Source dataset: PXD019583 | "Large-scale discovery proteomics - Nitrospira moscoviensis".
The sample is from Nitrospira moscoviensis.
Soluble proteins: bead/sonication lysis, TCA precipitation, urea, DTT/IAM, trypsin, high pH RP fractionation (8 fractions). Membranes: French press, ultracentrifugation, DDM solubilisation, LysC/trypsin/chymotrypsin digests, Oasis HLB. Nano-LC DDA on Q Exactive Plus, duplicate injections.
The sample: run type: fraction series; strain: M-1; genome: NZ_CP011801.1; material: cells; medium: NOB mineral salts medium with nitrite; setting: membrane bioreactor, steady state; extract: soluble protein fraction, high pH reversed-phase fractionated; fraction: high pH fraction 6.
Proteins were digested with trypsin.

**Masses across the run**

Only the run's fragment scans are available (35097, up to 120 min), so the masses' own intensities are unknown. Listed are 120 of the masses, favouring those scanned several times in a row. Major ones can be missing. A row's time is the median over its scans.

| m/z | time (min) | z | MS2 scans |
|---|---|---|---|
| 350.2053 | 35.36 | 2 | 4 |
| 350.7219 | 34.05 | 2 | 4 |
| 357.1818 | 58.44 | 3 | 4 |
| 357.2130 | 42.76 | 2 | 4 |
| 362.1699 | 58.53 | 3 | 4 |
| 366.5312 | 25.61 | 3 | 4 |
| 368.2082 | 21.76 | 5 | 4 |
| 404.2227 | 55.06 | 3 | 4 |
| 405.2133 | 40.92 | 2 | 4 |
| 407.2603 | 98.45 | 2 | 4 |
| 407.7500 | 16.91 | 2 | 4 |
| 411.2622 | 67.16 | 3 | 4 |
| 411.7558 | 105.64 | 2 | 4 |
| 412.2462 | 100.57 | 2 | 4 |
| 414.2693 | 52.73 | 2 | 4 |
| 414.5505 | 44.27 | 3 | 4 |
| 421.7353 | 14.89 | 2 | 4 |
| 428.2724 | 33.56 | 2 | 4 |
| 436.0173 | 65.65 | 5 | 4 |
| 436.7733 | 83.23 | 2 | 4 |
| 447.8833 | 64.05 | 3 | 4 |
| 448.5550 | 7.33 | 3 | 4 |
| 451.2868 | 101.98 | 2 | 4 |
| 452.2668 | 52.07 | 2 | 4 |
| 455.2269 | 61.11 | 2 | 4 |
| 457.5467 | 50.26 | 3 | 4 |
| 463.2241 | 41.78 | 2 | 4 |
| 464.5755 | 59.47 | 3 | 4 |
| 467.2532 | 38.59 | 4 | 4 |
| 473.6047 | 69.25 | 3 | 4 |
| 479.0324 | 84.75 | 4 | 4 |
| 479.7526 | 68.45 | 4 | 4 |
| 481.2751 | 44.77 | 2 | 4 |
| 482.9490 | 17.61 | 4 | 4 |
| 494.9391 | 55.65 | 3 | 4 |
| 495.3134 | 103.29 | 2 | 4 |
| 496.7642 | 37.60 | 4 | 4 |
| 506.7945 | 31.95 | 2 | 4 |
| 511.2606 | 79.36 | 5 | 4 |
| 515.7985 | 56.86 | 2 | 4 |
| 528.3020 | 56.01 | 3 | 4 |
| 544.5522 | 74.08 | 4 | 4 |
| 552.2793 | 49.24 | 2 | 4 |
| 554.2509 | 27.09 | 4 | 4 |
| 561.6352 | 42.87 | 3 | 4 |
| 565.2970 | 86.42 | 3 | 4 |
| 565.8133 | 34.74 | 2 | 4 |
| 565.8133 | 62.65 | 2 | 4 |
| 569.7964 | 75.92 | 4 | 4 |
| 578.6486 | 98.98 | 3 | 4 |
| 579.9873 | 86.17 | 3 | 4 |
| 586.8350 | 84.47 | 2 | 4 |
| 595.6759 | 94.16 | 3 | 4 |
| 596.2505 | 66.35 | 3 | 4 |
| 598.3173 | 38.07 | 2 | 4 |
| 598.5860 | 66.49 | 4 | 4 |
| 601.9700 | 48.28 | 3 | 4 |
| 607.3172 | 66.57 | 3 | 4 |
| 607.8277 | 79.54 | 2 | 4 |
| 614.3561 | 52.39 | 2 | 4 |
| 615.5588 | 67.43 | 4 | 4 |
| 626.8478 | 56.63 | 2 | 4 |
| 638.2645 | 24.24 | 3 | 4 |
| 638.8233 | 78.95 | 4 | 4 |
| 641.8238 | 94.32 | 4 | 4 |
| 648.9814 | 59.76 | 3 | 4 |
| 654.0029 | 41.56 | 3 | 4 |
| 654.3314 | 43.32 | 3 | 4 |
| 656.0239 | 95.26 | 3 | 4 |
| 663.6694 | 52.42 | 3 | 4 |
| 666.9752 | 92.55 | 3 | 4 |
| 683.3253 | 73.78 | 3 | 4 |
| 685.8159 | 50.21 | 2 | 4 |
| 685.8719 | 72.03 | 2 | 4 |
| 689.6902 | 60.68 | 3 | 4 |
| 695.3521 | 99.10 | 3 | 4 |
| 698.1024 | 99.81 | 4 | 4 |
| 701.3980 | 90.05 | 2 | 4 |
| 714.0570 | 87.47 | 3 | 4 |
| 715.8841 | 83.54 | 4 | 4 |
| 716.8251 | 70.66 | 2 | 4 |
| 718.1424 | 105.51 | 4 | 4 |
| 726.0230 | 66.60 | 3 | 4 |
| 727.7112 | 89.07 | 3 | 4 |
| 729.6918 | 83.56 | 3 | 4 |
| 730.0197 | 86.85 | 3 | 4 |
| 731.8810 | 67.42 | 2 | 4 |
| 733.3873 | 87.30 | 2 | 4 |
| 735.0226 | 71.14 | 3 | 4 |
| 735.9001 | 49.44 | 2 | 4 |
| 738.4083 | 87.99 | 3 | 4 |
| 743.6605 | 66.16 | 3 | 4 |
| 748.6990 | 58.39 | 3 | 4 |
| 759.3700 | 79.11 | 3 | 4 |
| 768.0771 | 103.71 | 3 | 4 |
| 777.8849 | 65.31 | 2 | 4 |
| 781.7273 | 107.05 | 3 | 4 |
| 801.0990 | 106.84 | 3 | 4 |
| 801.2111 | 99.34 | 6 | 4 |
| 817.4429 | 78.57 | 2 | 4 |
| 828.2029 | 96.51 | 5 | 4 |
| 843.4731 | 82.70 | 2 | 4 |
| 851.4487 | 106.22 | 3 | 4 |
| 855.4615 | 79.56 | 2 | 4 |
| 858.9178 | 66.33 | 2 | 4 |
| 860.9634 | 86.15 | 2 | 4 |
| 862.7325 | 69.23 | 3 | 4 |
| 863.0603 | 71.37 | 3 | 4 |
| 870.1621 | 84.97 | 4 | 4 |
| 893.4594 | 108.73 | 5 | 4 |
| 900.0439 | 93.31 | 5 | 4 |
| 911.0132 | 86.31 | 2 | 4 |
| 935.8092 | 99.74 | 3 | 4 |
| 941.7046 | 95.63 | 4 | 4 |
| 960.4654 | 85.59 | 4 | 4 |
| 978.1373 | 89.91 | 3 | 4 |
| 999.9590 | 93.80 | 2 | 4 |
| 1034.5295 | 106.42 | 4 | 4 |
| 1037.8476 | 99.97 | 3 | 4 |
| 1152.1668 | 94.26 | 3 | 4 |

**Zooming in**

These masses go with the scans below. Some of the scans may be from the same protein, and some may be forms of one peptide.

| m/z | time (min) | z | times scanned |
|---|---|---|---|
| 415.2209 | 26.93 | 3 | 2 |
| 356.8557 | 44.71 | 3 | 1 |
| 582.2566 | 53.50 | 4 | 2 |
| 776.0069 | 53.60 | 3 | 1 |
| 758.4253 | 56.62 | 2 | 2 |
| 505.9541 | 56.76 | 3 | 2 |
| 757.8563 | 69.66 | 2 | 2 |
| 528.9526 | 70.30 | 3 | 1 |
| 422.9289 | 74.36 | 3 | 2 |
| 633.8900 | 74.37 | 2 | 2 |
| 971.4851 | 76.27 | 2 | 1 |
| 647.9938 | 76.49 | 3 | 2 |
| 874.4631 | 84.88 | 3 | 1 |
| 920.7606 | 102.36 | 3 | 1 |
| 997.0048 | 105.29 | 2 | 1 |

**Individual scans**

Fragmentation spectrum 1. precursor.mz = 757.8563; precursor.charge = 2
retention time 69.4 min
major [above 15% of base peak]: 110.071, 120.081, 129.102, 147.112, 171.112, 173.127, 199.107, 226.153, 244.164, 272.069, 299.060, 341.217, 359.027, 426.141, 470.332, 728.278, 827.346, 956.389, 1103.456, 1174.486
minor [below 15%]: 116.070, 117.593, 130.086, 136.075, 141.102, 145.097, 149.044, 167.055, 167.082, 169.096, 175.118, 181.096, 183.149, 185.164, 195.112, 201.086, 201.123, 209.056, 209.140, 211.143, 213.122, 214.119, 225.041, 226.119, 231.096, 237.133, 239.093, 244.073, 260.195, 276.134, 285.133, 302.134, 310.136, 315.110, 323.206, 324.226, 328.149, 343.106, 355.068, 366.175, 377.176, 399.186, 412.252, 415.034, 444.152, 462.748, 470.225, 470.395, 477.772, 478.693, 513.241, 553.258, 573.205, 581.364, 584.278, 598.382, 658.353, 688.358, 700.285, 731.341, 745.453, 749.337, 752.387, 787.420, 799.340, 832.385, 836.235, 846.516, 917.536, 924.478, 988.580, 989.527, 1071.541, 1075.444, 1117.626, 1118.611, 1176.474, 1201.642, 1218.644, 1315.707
Candidates, best first: {"C[+57.0215]Q[-17.0265]ATFHVEFAPPK": "75%"}
From: Adenylate kinase (adk, A0A0K2G9N7), if the peptide is right
Fragment ions: 147.112 (y_1); 244.164 (y_2); 341.217 (y_3); 412.252 (y_4); 688.358 (y_6); 462.748 (y_8^2+); 272.069 (b_2); 343.106 (b_3); 444.152 (b_4); 728.278 (b_6); 827.346 (b_7); 956.389 (b_8); 478.693 (b_8^2+); 1103.456 (b_9); 1174.486 (b_10); 129.102 (y_1-H2O); 130.086 (y_1-NH3); 226.153 (y_2-H2O); 323.206 (y_3-H2O); 426.141 (b_4-H2O); 573.205 (b_5-H2O); 244.073 (a_2); 315.110 (a_3); 700.285 (a_6); 749.337 (parent-NH3^2+); 141.102 (AP-CO internal); 169.096 (AP internal); 195.112 (PP internal); 209.140 (HV-CO internal); 237.133 (HV internal); 285.133 (FH internal); 366.175 (HVE internal); 513.241 (FHVE internal); 110.071 (immonium H); 120.081 (immonium F)

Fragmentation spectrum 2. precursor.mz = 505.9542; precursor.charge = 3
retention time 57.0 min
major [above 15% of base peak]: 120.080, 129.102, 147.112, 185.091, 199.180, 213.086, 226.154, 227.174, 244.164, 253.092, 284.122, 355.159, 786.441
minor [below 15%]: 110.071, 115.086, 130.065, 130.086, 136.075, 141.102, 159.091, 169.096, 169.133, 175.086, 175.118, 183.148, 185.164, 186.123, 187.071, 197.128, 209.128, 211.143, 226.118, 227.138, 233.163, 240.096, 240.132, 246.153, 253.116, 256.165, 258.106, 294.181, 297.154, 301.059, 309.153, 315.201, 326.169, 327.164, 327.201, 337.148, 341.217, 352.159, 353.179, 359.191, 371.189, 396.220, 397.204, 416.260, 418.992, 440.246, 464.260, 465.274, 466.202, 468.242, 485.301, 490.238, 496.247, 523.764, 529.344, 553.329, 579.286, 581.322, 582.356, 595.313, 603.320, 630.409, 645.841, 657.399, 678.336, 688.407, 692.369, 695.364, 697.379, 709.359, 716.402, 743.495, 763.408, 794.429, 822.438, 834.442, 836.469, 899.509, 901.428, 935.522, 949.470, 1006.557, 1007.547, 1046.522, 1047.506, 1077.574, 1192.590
Candidates, best first: {"ILPDAALLNVHDPK": "99%"}
From: Malonyl CoA-acyl carrier protein transacylase (fabD, A0A0K2G8B4)
Fragment ions: 147.112 (y_1); 244.164 (y_2); 359.191 (y_3); 496.247 (y_4); 595.313 (y_5); 709.359 (y_6); 822.438 (y_7); 935.522 (y_8); 1006.557 (y_9); 1077.574 (y_10); 227.174 (b_2); 581.322 (b_6); 129.102 (y_1-H2O); 130.086 (y_1-NH3); 226.154 (y_2-H2O); 227.138 (y_2-NH3); 199.180 (a_2); 553.329 (a_6); 256.165 (AAL internal); 258.106 (DAA internal); 284.122 (PDA internal); 326.169 (LPD internal); 327.201 (LNV internal); 341.217 (LLN internal); 352.159 (VHD internal); 355.159 (PDAA internal); 371.189 (DAAL internal); 397.204 (LPDA internal); 464.260 (LNVH internal); 466.202 (NVHD internal); 468.242 (PDAAL internal); 110.071 (immonium H)

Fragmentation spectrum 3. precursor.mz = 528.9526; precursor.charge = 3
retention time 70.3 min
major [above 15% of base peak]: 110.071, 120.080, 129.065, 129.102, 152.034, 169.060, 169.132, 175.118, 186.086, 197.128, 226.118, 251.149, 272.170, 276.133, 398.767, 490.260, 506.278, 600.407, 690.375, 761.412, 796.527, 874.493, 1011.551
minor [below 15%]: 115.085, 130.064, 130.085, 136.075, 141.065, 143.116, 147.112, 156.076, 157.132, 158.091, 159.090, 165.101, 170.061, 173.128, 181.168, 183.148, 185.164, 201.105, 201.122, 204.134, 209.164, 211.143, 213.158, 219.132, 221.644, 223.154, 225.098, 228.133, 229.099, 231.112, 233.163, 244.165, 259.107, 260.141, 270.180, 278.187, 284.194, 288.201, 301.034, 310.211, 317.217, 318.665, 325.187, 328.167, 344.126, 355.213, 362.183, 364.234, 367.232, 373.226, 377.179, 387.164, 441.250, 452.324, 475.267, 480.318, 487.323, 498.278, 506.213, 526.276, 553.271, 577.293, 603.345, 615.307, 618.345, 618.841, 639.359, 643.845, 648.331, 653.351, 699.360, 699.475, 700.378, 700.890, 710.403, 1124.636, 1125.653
Candidates, best first: {"GQFQLHLASLSDRI": "99%"}
From: Putative Nudix hydrolase, MutT family (NITMOv2_2319, A0A0K2GCZ2)
Fragment ions: 288.201 (y_2); 490.260 (y_4); 603.345 (y_5); 690.375 (y_6); 761.412 (y_7); 874.493 (y_8); 1011.551 (y_9); 506.278 (y_9^2+); 1124.636 (y_10); 700.378 (y_12^2+); 186.086 (b_2); 169.060 (b_2-NH3); 158.091 (a_2); 364.234 (LHL internal); 526.276 (FQLH internal); 110.071 (immonium H); 120.080 (immonium F)
Probably co-isolated: AGMPVLGILGK, charge 2, m/z 528.32; its peaks: 129.065 (b_2); 147.112 (y_1); 204.134 (y_2); 317.217 (y_3); 487.323 (y_5); 600.407 (y_6); 699.475 (y_7); 796.527 (y_8)

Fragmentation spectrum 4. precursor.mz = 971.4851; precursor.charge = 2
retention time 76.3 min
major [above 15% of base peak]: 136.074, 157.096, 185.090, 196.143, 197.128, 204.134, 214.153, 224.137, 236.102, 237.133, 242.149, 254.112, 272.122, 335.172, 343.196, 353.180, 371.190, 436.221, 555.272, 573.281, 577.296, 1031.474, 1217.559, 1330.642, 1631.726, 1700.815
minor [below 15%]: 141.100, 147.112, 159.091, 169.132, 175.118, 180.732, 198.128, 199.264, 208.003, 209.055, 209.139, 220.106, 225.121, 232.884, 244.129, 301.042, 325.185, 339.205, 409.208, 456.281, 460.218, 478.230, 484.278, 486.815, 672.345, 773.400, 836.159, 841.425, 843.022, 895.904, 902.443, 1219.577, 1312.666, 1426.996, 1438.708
Candidates, best first: {"QLPSSVLWEETVHTMGK": "99%"}
From: Malonyl CoA-acyl carrier protein transacylase (fabD, A0A0K2G8B4)
Fragment ions: 147.112 (y_1); 204.134 (y_2); 335.172 (y_3); 436.221 (y_4); 573.281 (y_5); 672.345 (y_6); 773.400 (y_7); 902.443 (y_8); 1031.474 (y_9); 1217.559 (y_10); 1330.642 (y_11); 1700.815 (y_15); 242.149 (b_2); 339.205 (b_3); 555.272 (y_5-H2O); 224.137 (b_2-H2O); 225.121 (b_2-NH3); 409.208 (b_4-NH3); 214.153 (a_2); 157.096 (PS-CO internal); 185.090 (PS internal); 209.139 (VH-CO internal); 237.133 (VH internal); 254.112 (PSS-H2O internal); 272.122 (PSS internal); 371.190 (PSSV internal); 484.278 (PSSVL internal); 159.091 (immonium W)

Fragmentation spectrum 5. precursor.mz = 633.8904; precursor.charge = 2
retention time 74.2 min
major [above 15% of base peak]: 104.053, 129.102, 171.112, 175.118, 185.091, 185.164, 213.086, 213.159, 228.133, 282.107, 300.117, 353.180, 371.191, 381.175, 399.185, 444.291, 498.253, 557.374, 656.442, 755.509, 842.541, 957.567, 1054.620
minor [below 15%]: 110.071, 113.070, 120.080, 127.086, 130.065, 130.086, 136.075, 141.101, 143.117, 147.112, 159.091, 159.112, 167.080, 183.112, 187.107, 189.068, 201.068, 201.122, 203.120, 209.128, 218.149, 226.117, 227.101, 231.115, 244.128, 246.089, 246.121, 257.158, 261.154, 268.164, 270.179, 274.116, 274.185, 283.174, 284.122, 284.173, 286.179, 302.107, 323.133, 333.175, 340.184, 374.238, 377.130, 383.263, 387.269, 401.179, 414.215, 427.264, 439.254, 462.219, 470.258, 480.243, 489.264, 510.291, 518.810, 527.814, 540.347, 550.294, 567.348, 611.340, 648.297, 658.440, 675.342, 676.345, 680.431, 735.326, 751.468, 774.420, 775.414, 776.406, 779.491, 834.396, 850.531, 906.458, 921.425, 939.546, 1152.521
Candidates, best first: {"LVPDSVVIGLVR": "99%"}
From: Adenylate kinase (adk, A0A0K2G9N7)
Fragment ions: 175.118 (y_1); 274.185 (y_2); 387.269 (y_3); 444.291 (y_4); 557.374 (y_5); 656.442 (y_6); 755.509 (y_7); 842.541 (y_8); 957.567 (y_9); 1054.620 (y_10); 527.814 (y_10^2+); 213.159 (b_2); 611.340 (b_6); 257.158 (y_2-NH3); 427.264 (y_4-NH3); 540.347 (y_5-NH3); 518.810 (y_10-H2O^2+); 185.164 (a_2); 159.112 (SV-CO internal); 185.091 (PD-CO internal); 187.107 (SV internal); 213.086 (PD internal); 270.179 (VIG internal); 282.107 (PDS-H2O internal); 300.117 (PDS internal); 383.263 (VIGL internal); 399.185 (VPDS internal); 498.253 (PDSVV internal)
Probably co-isolated: LGGMMVWDLNK, charge 2, m/z 632.31; its peaks: 147.112 (y_1); 171.112 (b_2); 228.133 (b_3); 261.154 (y_2); 374.238 (y_3); 489.264 (y_4); 675.342 (y_5)

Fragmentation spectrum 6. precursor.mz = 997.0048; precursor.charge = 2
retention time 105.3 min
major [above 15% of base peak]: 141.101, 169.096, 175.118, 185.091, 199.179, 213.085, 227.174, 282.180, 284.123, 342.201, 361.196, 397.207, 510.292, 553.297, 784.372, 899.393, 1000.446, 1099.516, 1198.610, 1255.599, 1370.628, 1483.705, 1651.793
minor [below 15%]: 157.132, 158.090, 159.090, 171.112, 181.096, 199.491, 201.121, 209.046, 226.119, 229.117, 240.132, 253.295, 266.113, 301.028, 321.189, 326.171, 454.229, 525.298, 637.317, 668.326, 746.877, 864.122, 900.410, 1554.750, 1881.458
Candidates, best first: {"LLDPALDGVVTDFFEWR": "99%"}
From: Glycoside hydrolase, family 57 (NITMOv2_3743, A0A0K2GH10)
Fragment ions: 175.118 (y_1); 361.196 (y_2); 784.372 (y_5); 899.393 (y_6); 1000.446 (y_7); 1099.516 (y_8); 1255.599 (y_10); 1370.628 (y_11); 1483.705 (y_12); 1554.750 (y_13); 1651.793 (y_14); 227.174 (b_2); 342.201 (b_3); 510.292 (b_5); 158.090 (y_1-NH3); 199.179 (a_2); 141.101 (PA-CO internal); 169.096 (PA internal); 185.091 (DP-CO internal); 201.121 (VT internal); 213.085 (DP internal); 229.117 (LD internal); 282.180 (PAL internal); 284.123 (DPA internal); 326.171 (LDP internal); 397.207 (LDPA internal); 454.229 (PALDG internal); 553.297 (PALDGV internal); 159.090 (immonium W)

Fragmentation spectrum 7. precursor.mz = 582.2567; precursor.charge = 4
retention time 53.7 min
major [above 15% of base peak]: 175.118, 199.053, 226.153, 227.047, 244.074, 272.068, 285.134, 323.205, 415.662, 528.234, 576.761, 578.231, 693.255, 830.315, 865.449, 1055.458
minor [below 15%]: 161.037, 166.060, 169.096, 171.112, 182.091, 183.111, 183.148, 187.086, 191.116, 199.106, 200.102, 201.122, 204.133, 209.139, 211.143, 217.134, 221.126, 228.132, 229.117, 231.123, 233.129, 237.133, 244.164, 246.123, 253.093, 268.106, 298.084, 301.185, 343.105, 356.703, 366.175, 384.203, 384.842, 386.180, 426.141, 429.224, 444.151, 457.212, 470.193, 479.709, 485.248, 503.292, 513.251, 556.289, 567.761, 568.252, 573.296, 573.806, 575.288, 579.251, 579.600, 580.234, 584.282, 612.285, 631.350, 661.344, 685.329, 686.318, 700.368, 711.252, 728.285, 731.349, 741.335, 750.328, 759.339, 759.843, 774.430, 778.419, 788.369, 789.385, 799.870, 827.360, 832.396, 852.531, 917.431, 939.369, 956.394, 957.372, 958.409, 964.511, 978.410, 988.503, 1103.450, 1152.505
Candidates, best first: {"C[+57.0215]Q[-17.0265]ATFHVEFAPPKHDGAC[+57.0215]DR": "75%"}
From: Adenylate kinase (adk, A0A0K2G9N7), if the peptide is right
Fragment ions: 175.118 (y_1); 578.231 (y_5); 693.255 (y_6); 830.315 (y_7); 415.662 (y_7^2+); 958.409 (y_8); 479.709 (y_8^2+); 1055.458 (y_9); 528.234 (y_9^2+); 1152.505 (y_10); 576.761 (y_10^2+); 384.842 (y_10^3+); 612.285 (y_11^2+); 750.328 (y_13^2+); 799.870 (y_14^2+); 272.068 (b_2); 343.105 (b_3); 444.151 (b_4); 728.285 (b_6); 956.394 (b_8); 1103.450 (b_9); 567.761 (y_10-H2O^2+); 568.252 (y_10-NH3^2+); 741.335 (y_13-H2O^2+); 426.141 (b_4-H2O); 711.252 (b_6-NH3); 939.369 (b_8-NH3); 244.074 (a_2); 169.096 (AP internal); 201.122 (VE-CO internal); 209.139 (HV-CO internal); 226.153 (PK internal); 229.117 (VE internal); 237.133 (HV internal); 253.093 (HD internal); 285.134 (FH internal); 323.205 (PPK internal); 366.175 (HVE internal); 384.203 (FHV internal); 386.180 (TFH internal); 485.248 (TFHV internal); 575.288 (PPKHD internal)

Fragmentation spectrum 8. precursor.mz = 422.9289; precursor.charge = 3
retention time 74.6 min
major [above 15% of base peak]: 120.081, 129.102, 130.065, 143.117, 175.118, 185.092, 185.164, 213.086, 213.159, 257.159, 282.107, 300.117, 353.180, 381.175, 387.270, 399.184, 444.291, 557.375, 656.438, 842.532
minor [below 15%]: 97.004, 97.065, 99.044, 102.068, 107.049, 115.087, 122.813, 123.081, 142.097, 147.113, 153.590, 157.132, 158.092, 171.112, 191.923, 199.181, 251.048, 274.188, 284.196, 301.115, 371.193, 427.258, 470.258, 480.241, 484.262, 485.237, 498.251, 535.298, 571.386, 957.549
Same neutral mass as scan 5, in a different charge state and at about the same time. Shared peaks include scan 5's b_2, y_1, y_2, y_3, y_4, y_5, y_6 and y_8.
Candidates, best first: {"LVPDSVVIGLVR": "99%"}
From: Adenylate kinase (adk, A0A0K2G9N7)
Fragment ions: 175.118 (y_1); 274.188 (y_2); 387.270 (y_3); 444.291 (y_4); 557.375 (y_5); 656.438 (y_6); 842.532 (y_8); 213.159 (b_2); 158.092 (y_1-NH3); 257.159 (y_2-NH3); 427.258 (y_4-NH3); 185.164 (a_2); 143.117 (IG-CO internal); 171.112 (IG internal); 185.092 (PD-CO internal); 213.086 (PD internal); 282.107 (PDS-H2O internal); 284.196 (IGL internal); 300.117 (PDS internal); 399.184 (VPDS internal); 498.251 (PDSVV internal)

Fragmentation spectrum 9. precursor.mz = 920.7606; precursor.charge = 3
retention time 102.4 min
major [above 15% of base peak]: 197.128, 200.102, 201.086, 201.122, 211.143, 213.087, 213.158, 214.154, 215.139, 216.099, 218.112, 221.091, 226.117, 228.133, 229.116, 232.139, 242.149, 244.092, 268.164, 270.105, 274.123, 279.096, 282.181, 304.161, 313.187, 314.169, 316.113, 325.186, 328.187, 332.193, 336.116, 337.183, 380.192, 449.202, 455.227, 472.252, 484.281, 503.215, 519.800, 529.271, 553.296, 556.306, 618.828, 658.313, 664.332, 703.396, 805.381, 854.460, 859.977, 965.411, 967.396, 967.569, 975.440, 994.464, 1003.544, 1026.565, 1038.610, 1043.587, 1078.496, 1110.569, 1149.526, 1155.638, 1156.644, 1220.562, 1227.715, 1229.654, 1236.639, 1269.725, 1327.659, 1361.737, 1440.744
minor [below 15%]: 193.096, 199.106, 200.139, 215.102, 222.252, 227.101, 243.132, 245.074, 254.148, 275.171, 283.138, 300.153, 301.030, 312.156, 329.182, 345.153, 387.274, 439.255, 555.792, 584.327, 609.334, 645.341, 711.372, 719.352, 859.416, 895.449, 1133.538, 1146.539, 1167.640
Candidates, best first: {"QLYDEASSVLGYDVAALC[+57.0215]FEGPAER": "90%"}
From: Malonyl CoA-acyl carrier protein transacylase (fabD, A0A0K2G8B4)
Fragment ions: 304.161 (y_2); 472.252 (y_4); 529.271 (y_5); 658.313 (y_6); 805.381 (y_7); 965.411 (y_8); 1078.496 (y_9); 1149.526 (y_10); 1220.562 (y_11); 242.149 (b_2); 455.227 (y_4-NH3); 503.215 (b_4-NH3); 975.440 (b_9-H2O); 214.154 (a_2); 226.117 (GPA internal); 316.113 (DEA internal); 336.116 (GYD internal); 449.202 (LGYD internal)

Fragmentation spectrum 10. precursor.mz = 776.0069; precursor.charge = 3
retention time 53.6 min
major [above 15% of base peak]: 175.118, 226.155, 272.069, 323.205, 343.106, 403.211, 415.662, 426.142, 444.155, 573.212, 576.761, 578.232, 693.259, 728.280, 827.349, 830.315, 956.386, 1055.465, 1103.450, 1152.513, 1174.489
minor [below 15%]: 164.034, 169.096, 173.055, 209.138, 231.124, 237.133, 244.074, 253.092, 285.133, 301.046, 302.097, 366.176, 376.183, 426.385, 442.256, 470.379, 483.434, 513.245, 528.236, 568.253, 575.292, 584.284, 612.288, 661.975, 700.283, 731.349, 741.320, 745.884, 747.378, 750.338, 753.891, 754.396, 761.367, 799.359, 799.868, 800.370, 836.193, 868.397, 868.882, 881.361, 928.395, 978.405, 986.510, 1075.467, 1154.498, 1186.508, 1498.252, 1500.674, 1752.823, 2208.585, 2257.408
Candidates, best first: {"C[+57.0215]Q[-17.0265]ATFHVEFAPPKHDGAC[+57.0215]DR": "75%"}
From: Adenylate kinase (adk, A0A0K2G9N7), if the peptide is right
Fragment ions: 175.118 (y_1); 578.232 (y_5); 693.259 (y_6); 830.315 (y_7); 415.662 (y_7^2+); 1055.465 (y_9); 528.236 (y_9^2+); 1152.513 (y_10); 576.761 (y_10^2+); 612.288 (y_11^2+); 750.338 (y_13^2+); 799.868 (y_14^2+); 868.397 (y_15^2+); 661.975 (y_17^3+); 272.069 (b_2); 343.106 (b_3); 444.155 (b_4); 728.280 (b_6); 827.349 (b_7); 956.386 (b_8); 1103.450 (b_9); 1174.489 (b_10); 568.253 (y_10-NH3^2+); 741.320 (y_13-H2O^2+); 426.142 (b_4-H2O); 573.212 (b_5-H2O); 244.074 (a_2); 700.283 (a_6); 928.395 (a_8); 1075.467 (a_9); 169.096 (AP internal); 173.055 (DG internal); 209.138 (HV-CO internal); 226.155 (PK internal); 237.133 (HV internal); 253.092 (HD internal); 285.133 (FH internal); 323.205 (PPK internal); 366.176 (HVE internal); 376.183 (VEF internal); 513.245 (FHVE internal); 575.292 (PPKHD internal); 800.370 (y_14^2+ isotope)

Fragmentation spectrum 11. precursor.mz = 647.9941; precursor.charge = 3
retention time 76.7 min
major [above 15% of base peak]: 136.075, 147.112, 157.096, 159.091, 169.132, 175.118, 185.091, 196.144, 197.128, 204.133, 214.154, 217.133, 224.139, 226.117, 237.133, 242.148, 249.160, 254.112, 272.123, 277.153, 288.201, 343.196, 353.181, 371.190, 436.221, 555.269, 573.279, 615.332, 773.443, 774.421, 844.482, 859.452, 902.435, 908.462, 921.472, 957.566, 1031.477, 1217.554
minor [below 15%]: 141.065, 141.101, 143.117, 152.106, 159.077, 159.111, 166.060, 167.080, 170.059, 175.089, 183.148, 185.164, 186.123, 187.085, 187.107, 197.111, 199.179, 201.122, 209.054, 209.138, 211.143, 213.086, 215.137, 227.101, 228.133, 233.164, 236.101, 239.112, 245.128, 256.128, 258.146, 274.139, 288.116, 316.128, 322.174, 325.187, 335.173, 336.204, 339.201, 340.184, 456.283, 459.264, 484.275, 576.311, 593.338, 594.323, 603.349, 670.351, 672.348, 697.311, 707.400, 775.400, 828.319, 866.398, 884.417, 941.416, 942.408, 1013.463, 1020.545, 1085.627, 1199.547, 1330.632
The same neutral mass as scan 4, in a different charge state and at about the same time. The peaks in common include that scan's y_3, y_4, y_5, y_6, y_8, y_9, y_10 and y_11.
Candidates, best first: {"QLPSSVLWEETVHTMGK": "99%"}
From: Malonyl CoA-acyl carrier protein transacylase (fabD, A0A0K2G8B4)
Fragment ions: 147.112 (y_1); 204.133 (y_2); 335.173 (y_3); 436.221 (y_4); 573.279 (y_5); 672.348 (y_6); 902.435 (y_8); 1031.477 (y_9); 1217.554 (y_10); 1330.632 (y_11); 242.148 (b_2); 339.201 (b_3); 186.123 (y_2-H2O); 187.107 (y_2-NH3); 555.269 (y_5-H2O); 884.417 (y_8-H2O); 1013.463 (y_9-H2O); 1199.547 (y_10-H2O); 224.139 (b_2-H2O); 322.174 (b_3-NH3); 594.323 (b_6-H2O); 707.400 (b_7-H2O); 214.154 (a_2); 254.112 (PSS-H2O internal); 256.128 (SSV-H2O internal); 272.123 (PSS internal); 274.139 (SSV internal); 371.190 (PSSV internal); 484.275 (PSSVL internal); 670.351 (PSSVLW internal); 159.091 (immonium W)

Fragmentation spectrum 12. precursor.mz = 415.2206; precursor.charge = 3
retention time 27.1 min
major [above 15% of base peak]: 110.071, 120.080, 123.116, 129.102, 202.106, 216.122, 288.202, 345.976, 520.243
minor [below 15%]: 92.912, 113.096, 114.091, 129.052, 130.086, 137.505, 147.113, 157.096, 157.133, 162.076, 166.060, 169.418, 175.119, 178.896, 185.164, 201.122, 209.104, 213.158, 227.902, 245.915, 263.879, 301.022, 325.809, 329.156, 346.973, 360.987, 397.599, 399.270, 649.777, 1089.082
Candidates, best first: {"ILVVDDDADIR": "45%", "GVVLFAHGSGSGR": "15%"}
Different peptides fit this precursor.
From: histidine kinase (NITMOv2_1749, A0A0K2GBC0), if the peptide is right
Fragment ions (top candidate): 175.119 (y_1); 288.202 (y_2)

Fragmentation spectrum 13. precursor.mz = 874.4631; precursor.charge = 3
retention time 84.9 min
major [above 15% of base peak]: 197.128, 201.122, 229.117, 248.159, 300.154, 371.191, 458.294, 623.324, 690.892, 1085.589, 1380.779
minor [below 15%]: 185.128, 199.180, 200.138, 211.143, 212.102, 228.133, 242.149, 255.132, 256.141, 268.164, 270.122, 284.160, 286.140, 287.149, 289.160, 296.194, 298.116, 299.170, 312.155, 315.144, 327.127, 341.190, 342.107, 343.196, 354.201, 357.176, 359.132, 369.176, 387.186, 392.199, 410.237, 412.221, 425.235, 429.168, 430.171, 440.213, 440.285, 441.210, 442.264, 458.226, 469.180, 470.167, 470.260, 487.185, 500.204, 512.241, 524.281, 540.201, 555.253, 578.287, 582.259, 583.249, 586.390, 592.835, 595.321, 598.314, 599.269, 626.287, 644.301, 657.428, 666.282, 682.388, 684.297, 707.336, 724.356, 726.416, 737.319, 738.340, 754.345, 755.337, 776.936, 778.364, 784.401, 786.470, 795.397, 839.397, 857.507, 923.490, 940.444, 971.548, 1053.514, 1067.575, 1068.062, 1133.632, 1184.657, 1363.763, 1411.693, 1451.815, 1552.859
Candidates, best first: {"DLAAVQWGDLTAPVVNNAEAKPITK": "99%"}
From: Malonyl CoA-acyl carrier protein transacylase (fabD, A0A0K2G8B4)
Fragment ions: 248.159 (y_2); 458.294 (y_4); 586.390 (y_5); 657.428 (y_6); 786.470 (y_7); 857.507 (y_8); 971.548 (y_9); 1085.589 (y_10); 1184.657 (y_11); 592.835 (y_11^2+); 1380.779 (y_13); 690.892 (y_13^2+); 1451.815 (y_14); 726.416 (y_14^2+); 1552.859 (y_15); 776.936 (y_15^2+); 229.117 (b_2); 300.154 (b_3); 371.191 (b_4); 470.260 (b_5); 598.314 (b_6); 784.401 (b_7); 440.285 (y_4-H2O); 1067.575 (y_10-H2O); 1363.763 (y_13-NH3); 1068.062 (y_20-NH3^2+); 201.122 (a_2); 343.196 (a_4); 442.264 (a_5); 185.128 (LA internal); 197.128 (PV internal); 200.138 (AK internal); 211.143 (PI internal); 228.133 (VQ internal); 242.149 (AAV internal); 268.164 (APV internal); 286.140 (GDL internal); 287.149 (QW-CO internal); 296.194 (PVV internal); 299.170 (AVQ internal); 315.144 (QW internal); 359.132 (WGD internal); 387.186 (GDLT internal); 410.237 (PVVN internal); 429.168 (NNAE internal); 524.281 (PVVNN internal); 595.321 (PVVNNA internal)

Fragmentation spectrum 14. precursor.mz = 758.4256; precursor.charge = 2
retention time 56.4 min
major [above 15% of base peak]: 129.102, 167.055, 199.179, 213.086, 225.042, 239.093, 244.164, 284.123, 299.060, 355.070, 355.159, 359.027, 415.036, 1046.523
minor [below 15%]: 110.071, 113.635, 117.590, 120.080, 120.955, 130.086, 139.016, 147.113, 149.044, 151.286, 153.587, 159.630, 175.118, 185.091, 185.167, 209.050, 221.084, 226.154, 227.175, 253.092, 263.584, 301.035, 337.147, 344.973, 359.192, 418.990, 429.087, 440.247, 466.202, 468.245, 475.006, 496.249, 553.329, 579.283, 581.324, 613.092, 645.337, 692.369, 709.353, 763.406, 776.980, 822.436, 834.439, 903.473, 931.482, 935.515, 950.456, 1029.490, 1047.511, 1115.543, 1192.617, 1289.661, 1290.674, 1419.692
Same neutral mass as scan 2, at another charge. The peaks in common include that scan's b_6, y_1, y_2, y_3, y_4, y_6, y_7 and y_8.
Candidates, best first: {"ILPDAALLNVHDPK": "99%"}
From: Malonyl CoA-acyl carrier protein transacylase (fabD, A0A0K2G8B4)
Fragment ions: 147.113 (y_1); 244.164 (y_2); 359.192 (y_3); 496.249 (y_4); 709.353 (y_6); 822.436 (y_7); 935.515 (y_8); 1192.617 (y_11); 1289.661 (y_12); 645.337 (y_12^2+); 227.175 (b_2); 581.324 (b_6); 129.102 (y_1-H2O); 130.086 (y_1-NH3); 226.154 (y_2-H2O); 199.179 (a_2); 553.329 (a_6); 284.123 (PDA internal); 355.159 (PDAA internal); 466.202 (NVHD internal); 110.071 (immonium H); 1290.674 (y_12 isotope)

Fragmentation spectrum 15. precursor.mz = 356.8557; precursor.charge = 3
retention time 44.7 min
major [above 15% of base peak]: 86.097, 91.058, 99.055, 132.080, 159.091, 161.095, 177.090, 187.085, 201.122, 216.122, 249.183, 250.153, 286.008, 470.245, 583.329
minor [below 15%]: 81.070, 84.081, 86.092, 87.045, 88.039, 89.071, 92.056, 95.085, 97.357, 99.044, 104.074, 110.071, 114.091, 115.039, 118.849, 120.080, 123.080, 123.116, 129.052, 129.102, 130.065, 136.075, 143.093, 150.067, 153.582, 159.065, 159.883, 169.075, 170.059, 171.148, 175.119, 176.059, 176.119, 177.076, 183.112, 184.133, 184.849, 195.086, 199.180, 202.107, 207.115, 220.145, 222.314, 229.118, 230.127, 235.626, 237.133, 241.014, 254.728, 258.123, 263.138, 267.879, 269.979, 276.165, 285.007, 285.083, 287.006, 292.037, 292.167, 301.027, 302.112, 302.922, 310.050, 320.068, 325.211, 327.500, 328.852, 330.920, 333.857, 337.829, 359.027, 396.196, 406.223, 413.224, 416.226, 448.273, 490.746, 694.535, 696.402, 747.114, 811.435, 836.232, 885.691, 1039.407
Candidates, best first: {"AWDLLGHTR": "99%"}
From: Glycoside hydrolase, family 57 (NITMOv2_3743, A0A0K2GH10)
Fragment ions: 175.119 (y_1); 276.165 (y_2); 413.224 (y_3); 207.115 (y_3^2+); 470.245 (y_4); 235.626 (y_4^2+); 583.329 (y_5); 292.167 (y_5^2+); 811.435 (y_7); 406.223 (y_7^2+); 258.123 (b_2); 396.196 (y_3-NH3); 490.746 (y_8-NH3^2+); 230.127 (a_2); 86.097 (immonium L/I); 88.039 (immonium D); 110.071 (immonium H); 159.091 (immonium W)

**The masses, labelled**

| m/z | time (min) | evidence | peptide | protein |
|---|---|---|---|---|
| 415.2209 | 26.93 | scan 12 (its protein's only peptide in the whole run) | ILVVDDDADIR (only a guess) | histidine kinase (A0A0K2GBC0), if the peptide is right (rests on one peptide) |
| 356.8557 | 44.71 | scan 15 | AWDLLGHTR | Glycoside hydrolase, family 57 (A0A0K2GH10) |
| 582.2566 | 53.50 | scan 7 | C[+57.0215]Q[-17.0265]ATFHVEFAPPKHDGAC[+57.0215]DR (uncertain) | adk, if the peptide is right |
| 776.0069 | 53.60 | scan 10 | C[+57.0215]Q[-17.0265]ATFHVEFAPPKHDGAC[+57.0215]DR (uncertain) | adk, if the peptide is right |
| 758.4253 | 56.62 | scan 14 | ILPDAALLNVHDPK | fabD |
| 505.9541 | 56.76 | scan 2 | ILPDAALLNVHDPK | fabD |
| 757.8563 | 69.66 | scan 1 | C[+57.0215]Q[-17.0265]ATFHVEFAPPK (uncertain) | adk, if the peptide is right |
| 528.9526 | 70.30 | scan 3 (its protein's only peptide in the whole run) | GQFQLHLASLSDRI | Putative Nudix hydrolase, MutT family (A0A0K2GCZ2) (rests on one peptide) |
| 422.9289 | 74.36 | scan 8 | LVPDSVVIGLVR | adk |
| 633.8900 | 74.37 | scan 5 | LVPDSVVIGLVR | adk |
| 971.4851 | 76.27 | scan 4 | QLPSSVLWEETVHTMGK | fabD |
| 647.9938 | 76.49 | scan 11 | QLPSSVLWEETVHTMGK | fabD |
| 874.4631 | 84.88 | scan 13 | DLAAVQWGDLTAPVVNNAEAKPITK | fabD |
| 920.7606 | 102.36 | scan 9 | QLYDEASSVLGYDVAALC[+57.0215]FEGPAER | fabD |
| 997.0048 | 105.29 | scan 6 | LLDPALDGVVTDFFEWR | Glycoside hydrolase, family 57 (A0A0K2GH10) |

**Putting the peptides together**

- Scans 2, 4, 9, 11, 13 and 14: 4 peptides of Malonyl CoA-acyl carrier protein transacylase (fabD, A0A0K2G8B4). These scans cover residues 32-56, 215-239, 250-266 and 288-301 of its 316 residues.
- Scans 6 and 15: 2 peptides of Glycoside hydrolase, family 57 (NITMOv2_3743, A0A0K2GH10). These scans cover residues 461-469 and 559-575 of its 733 residues.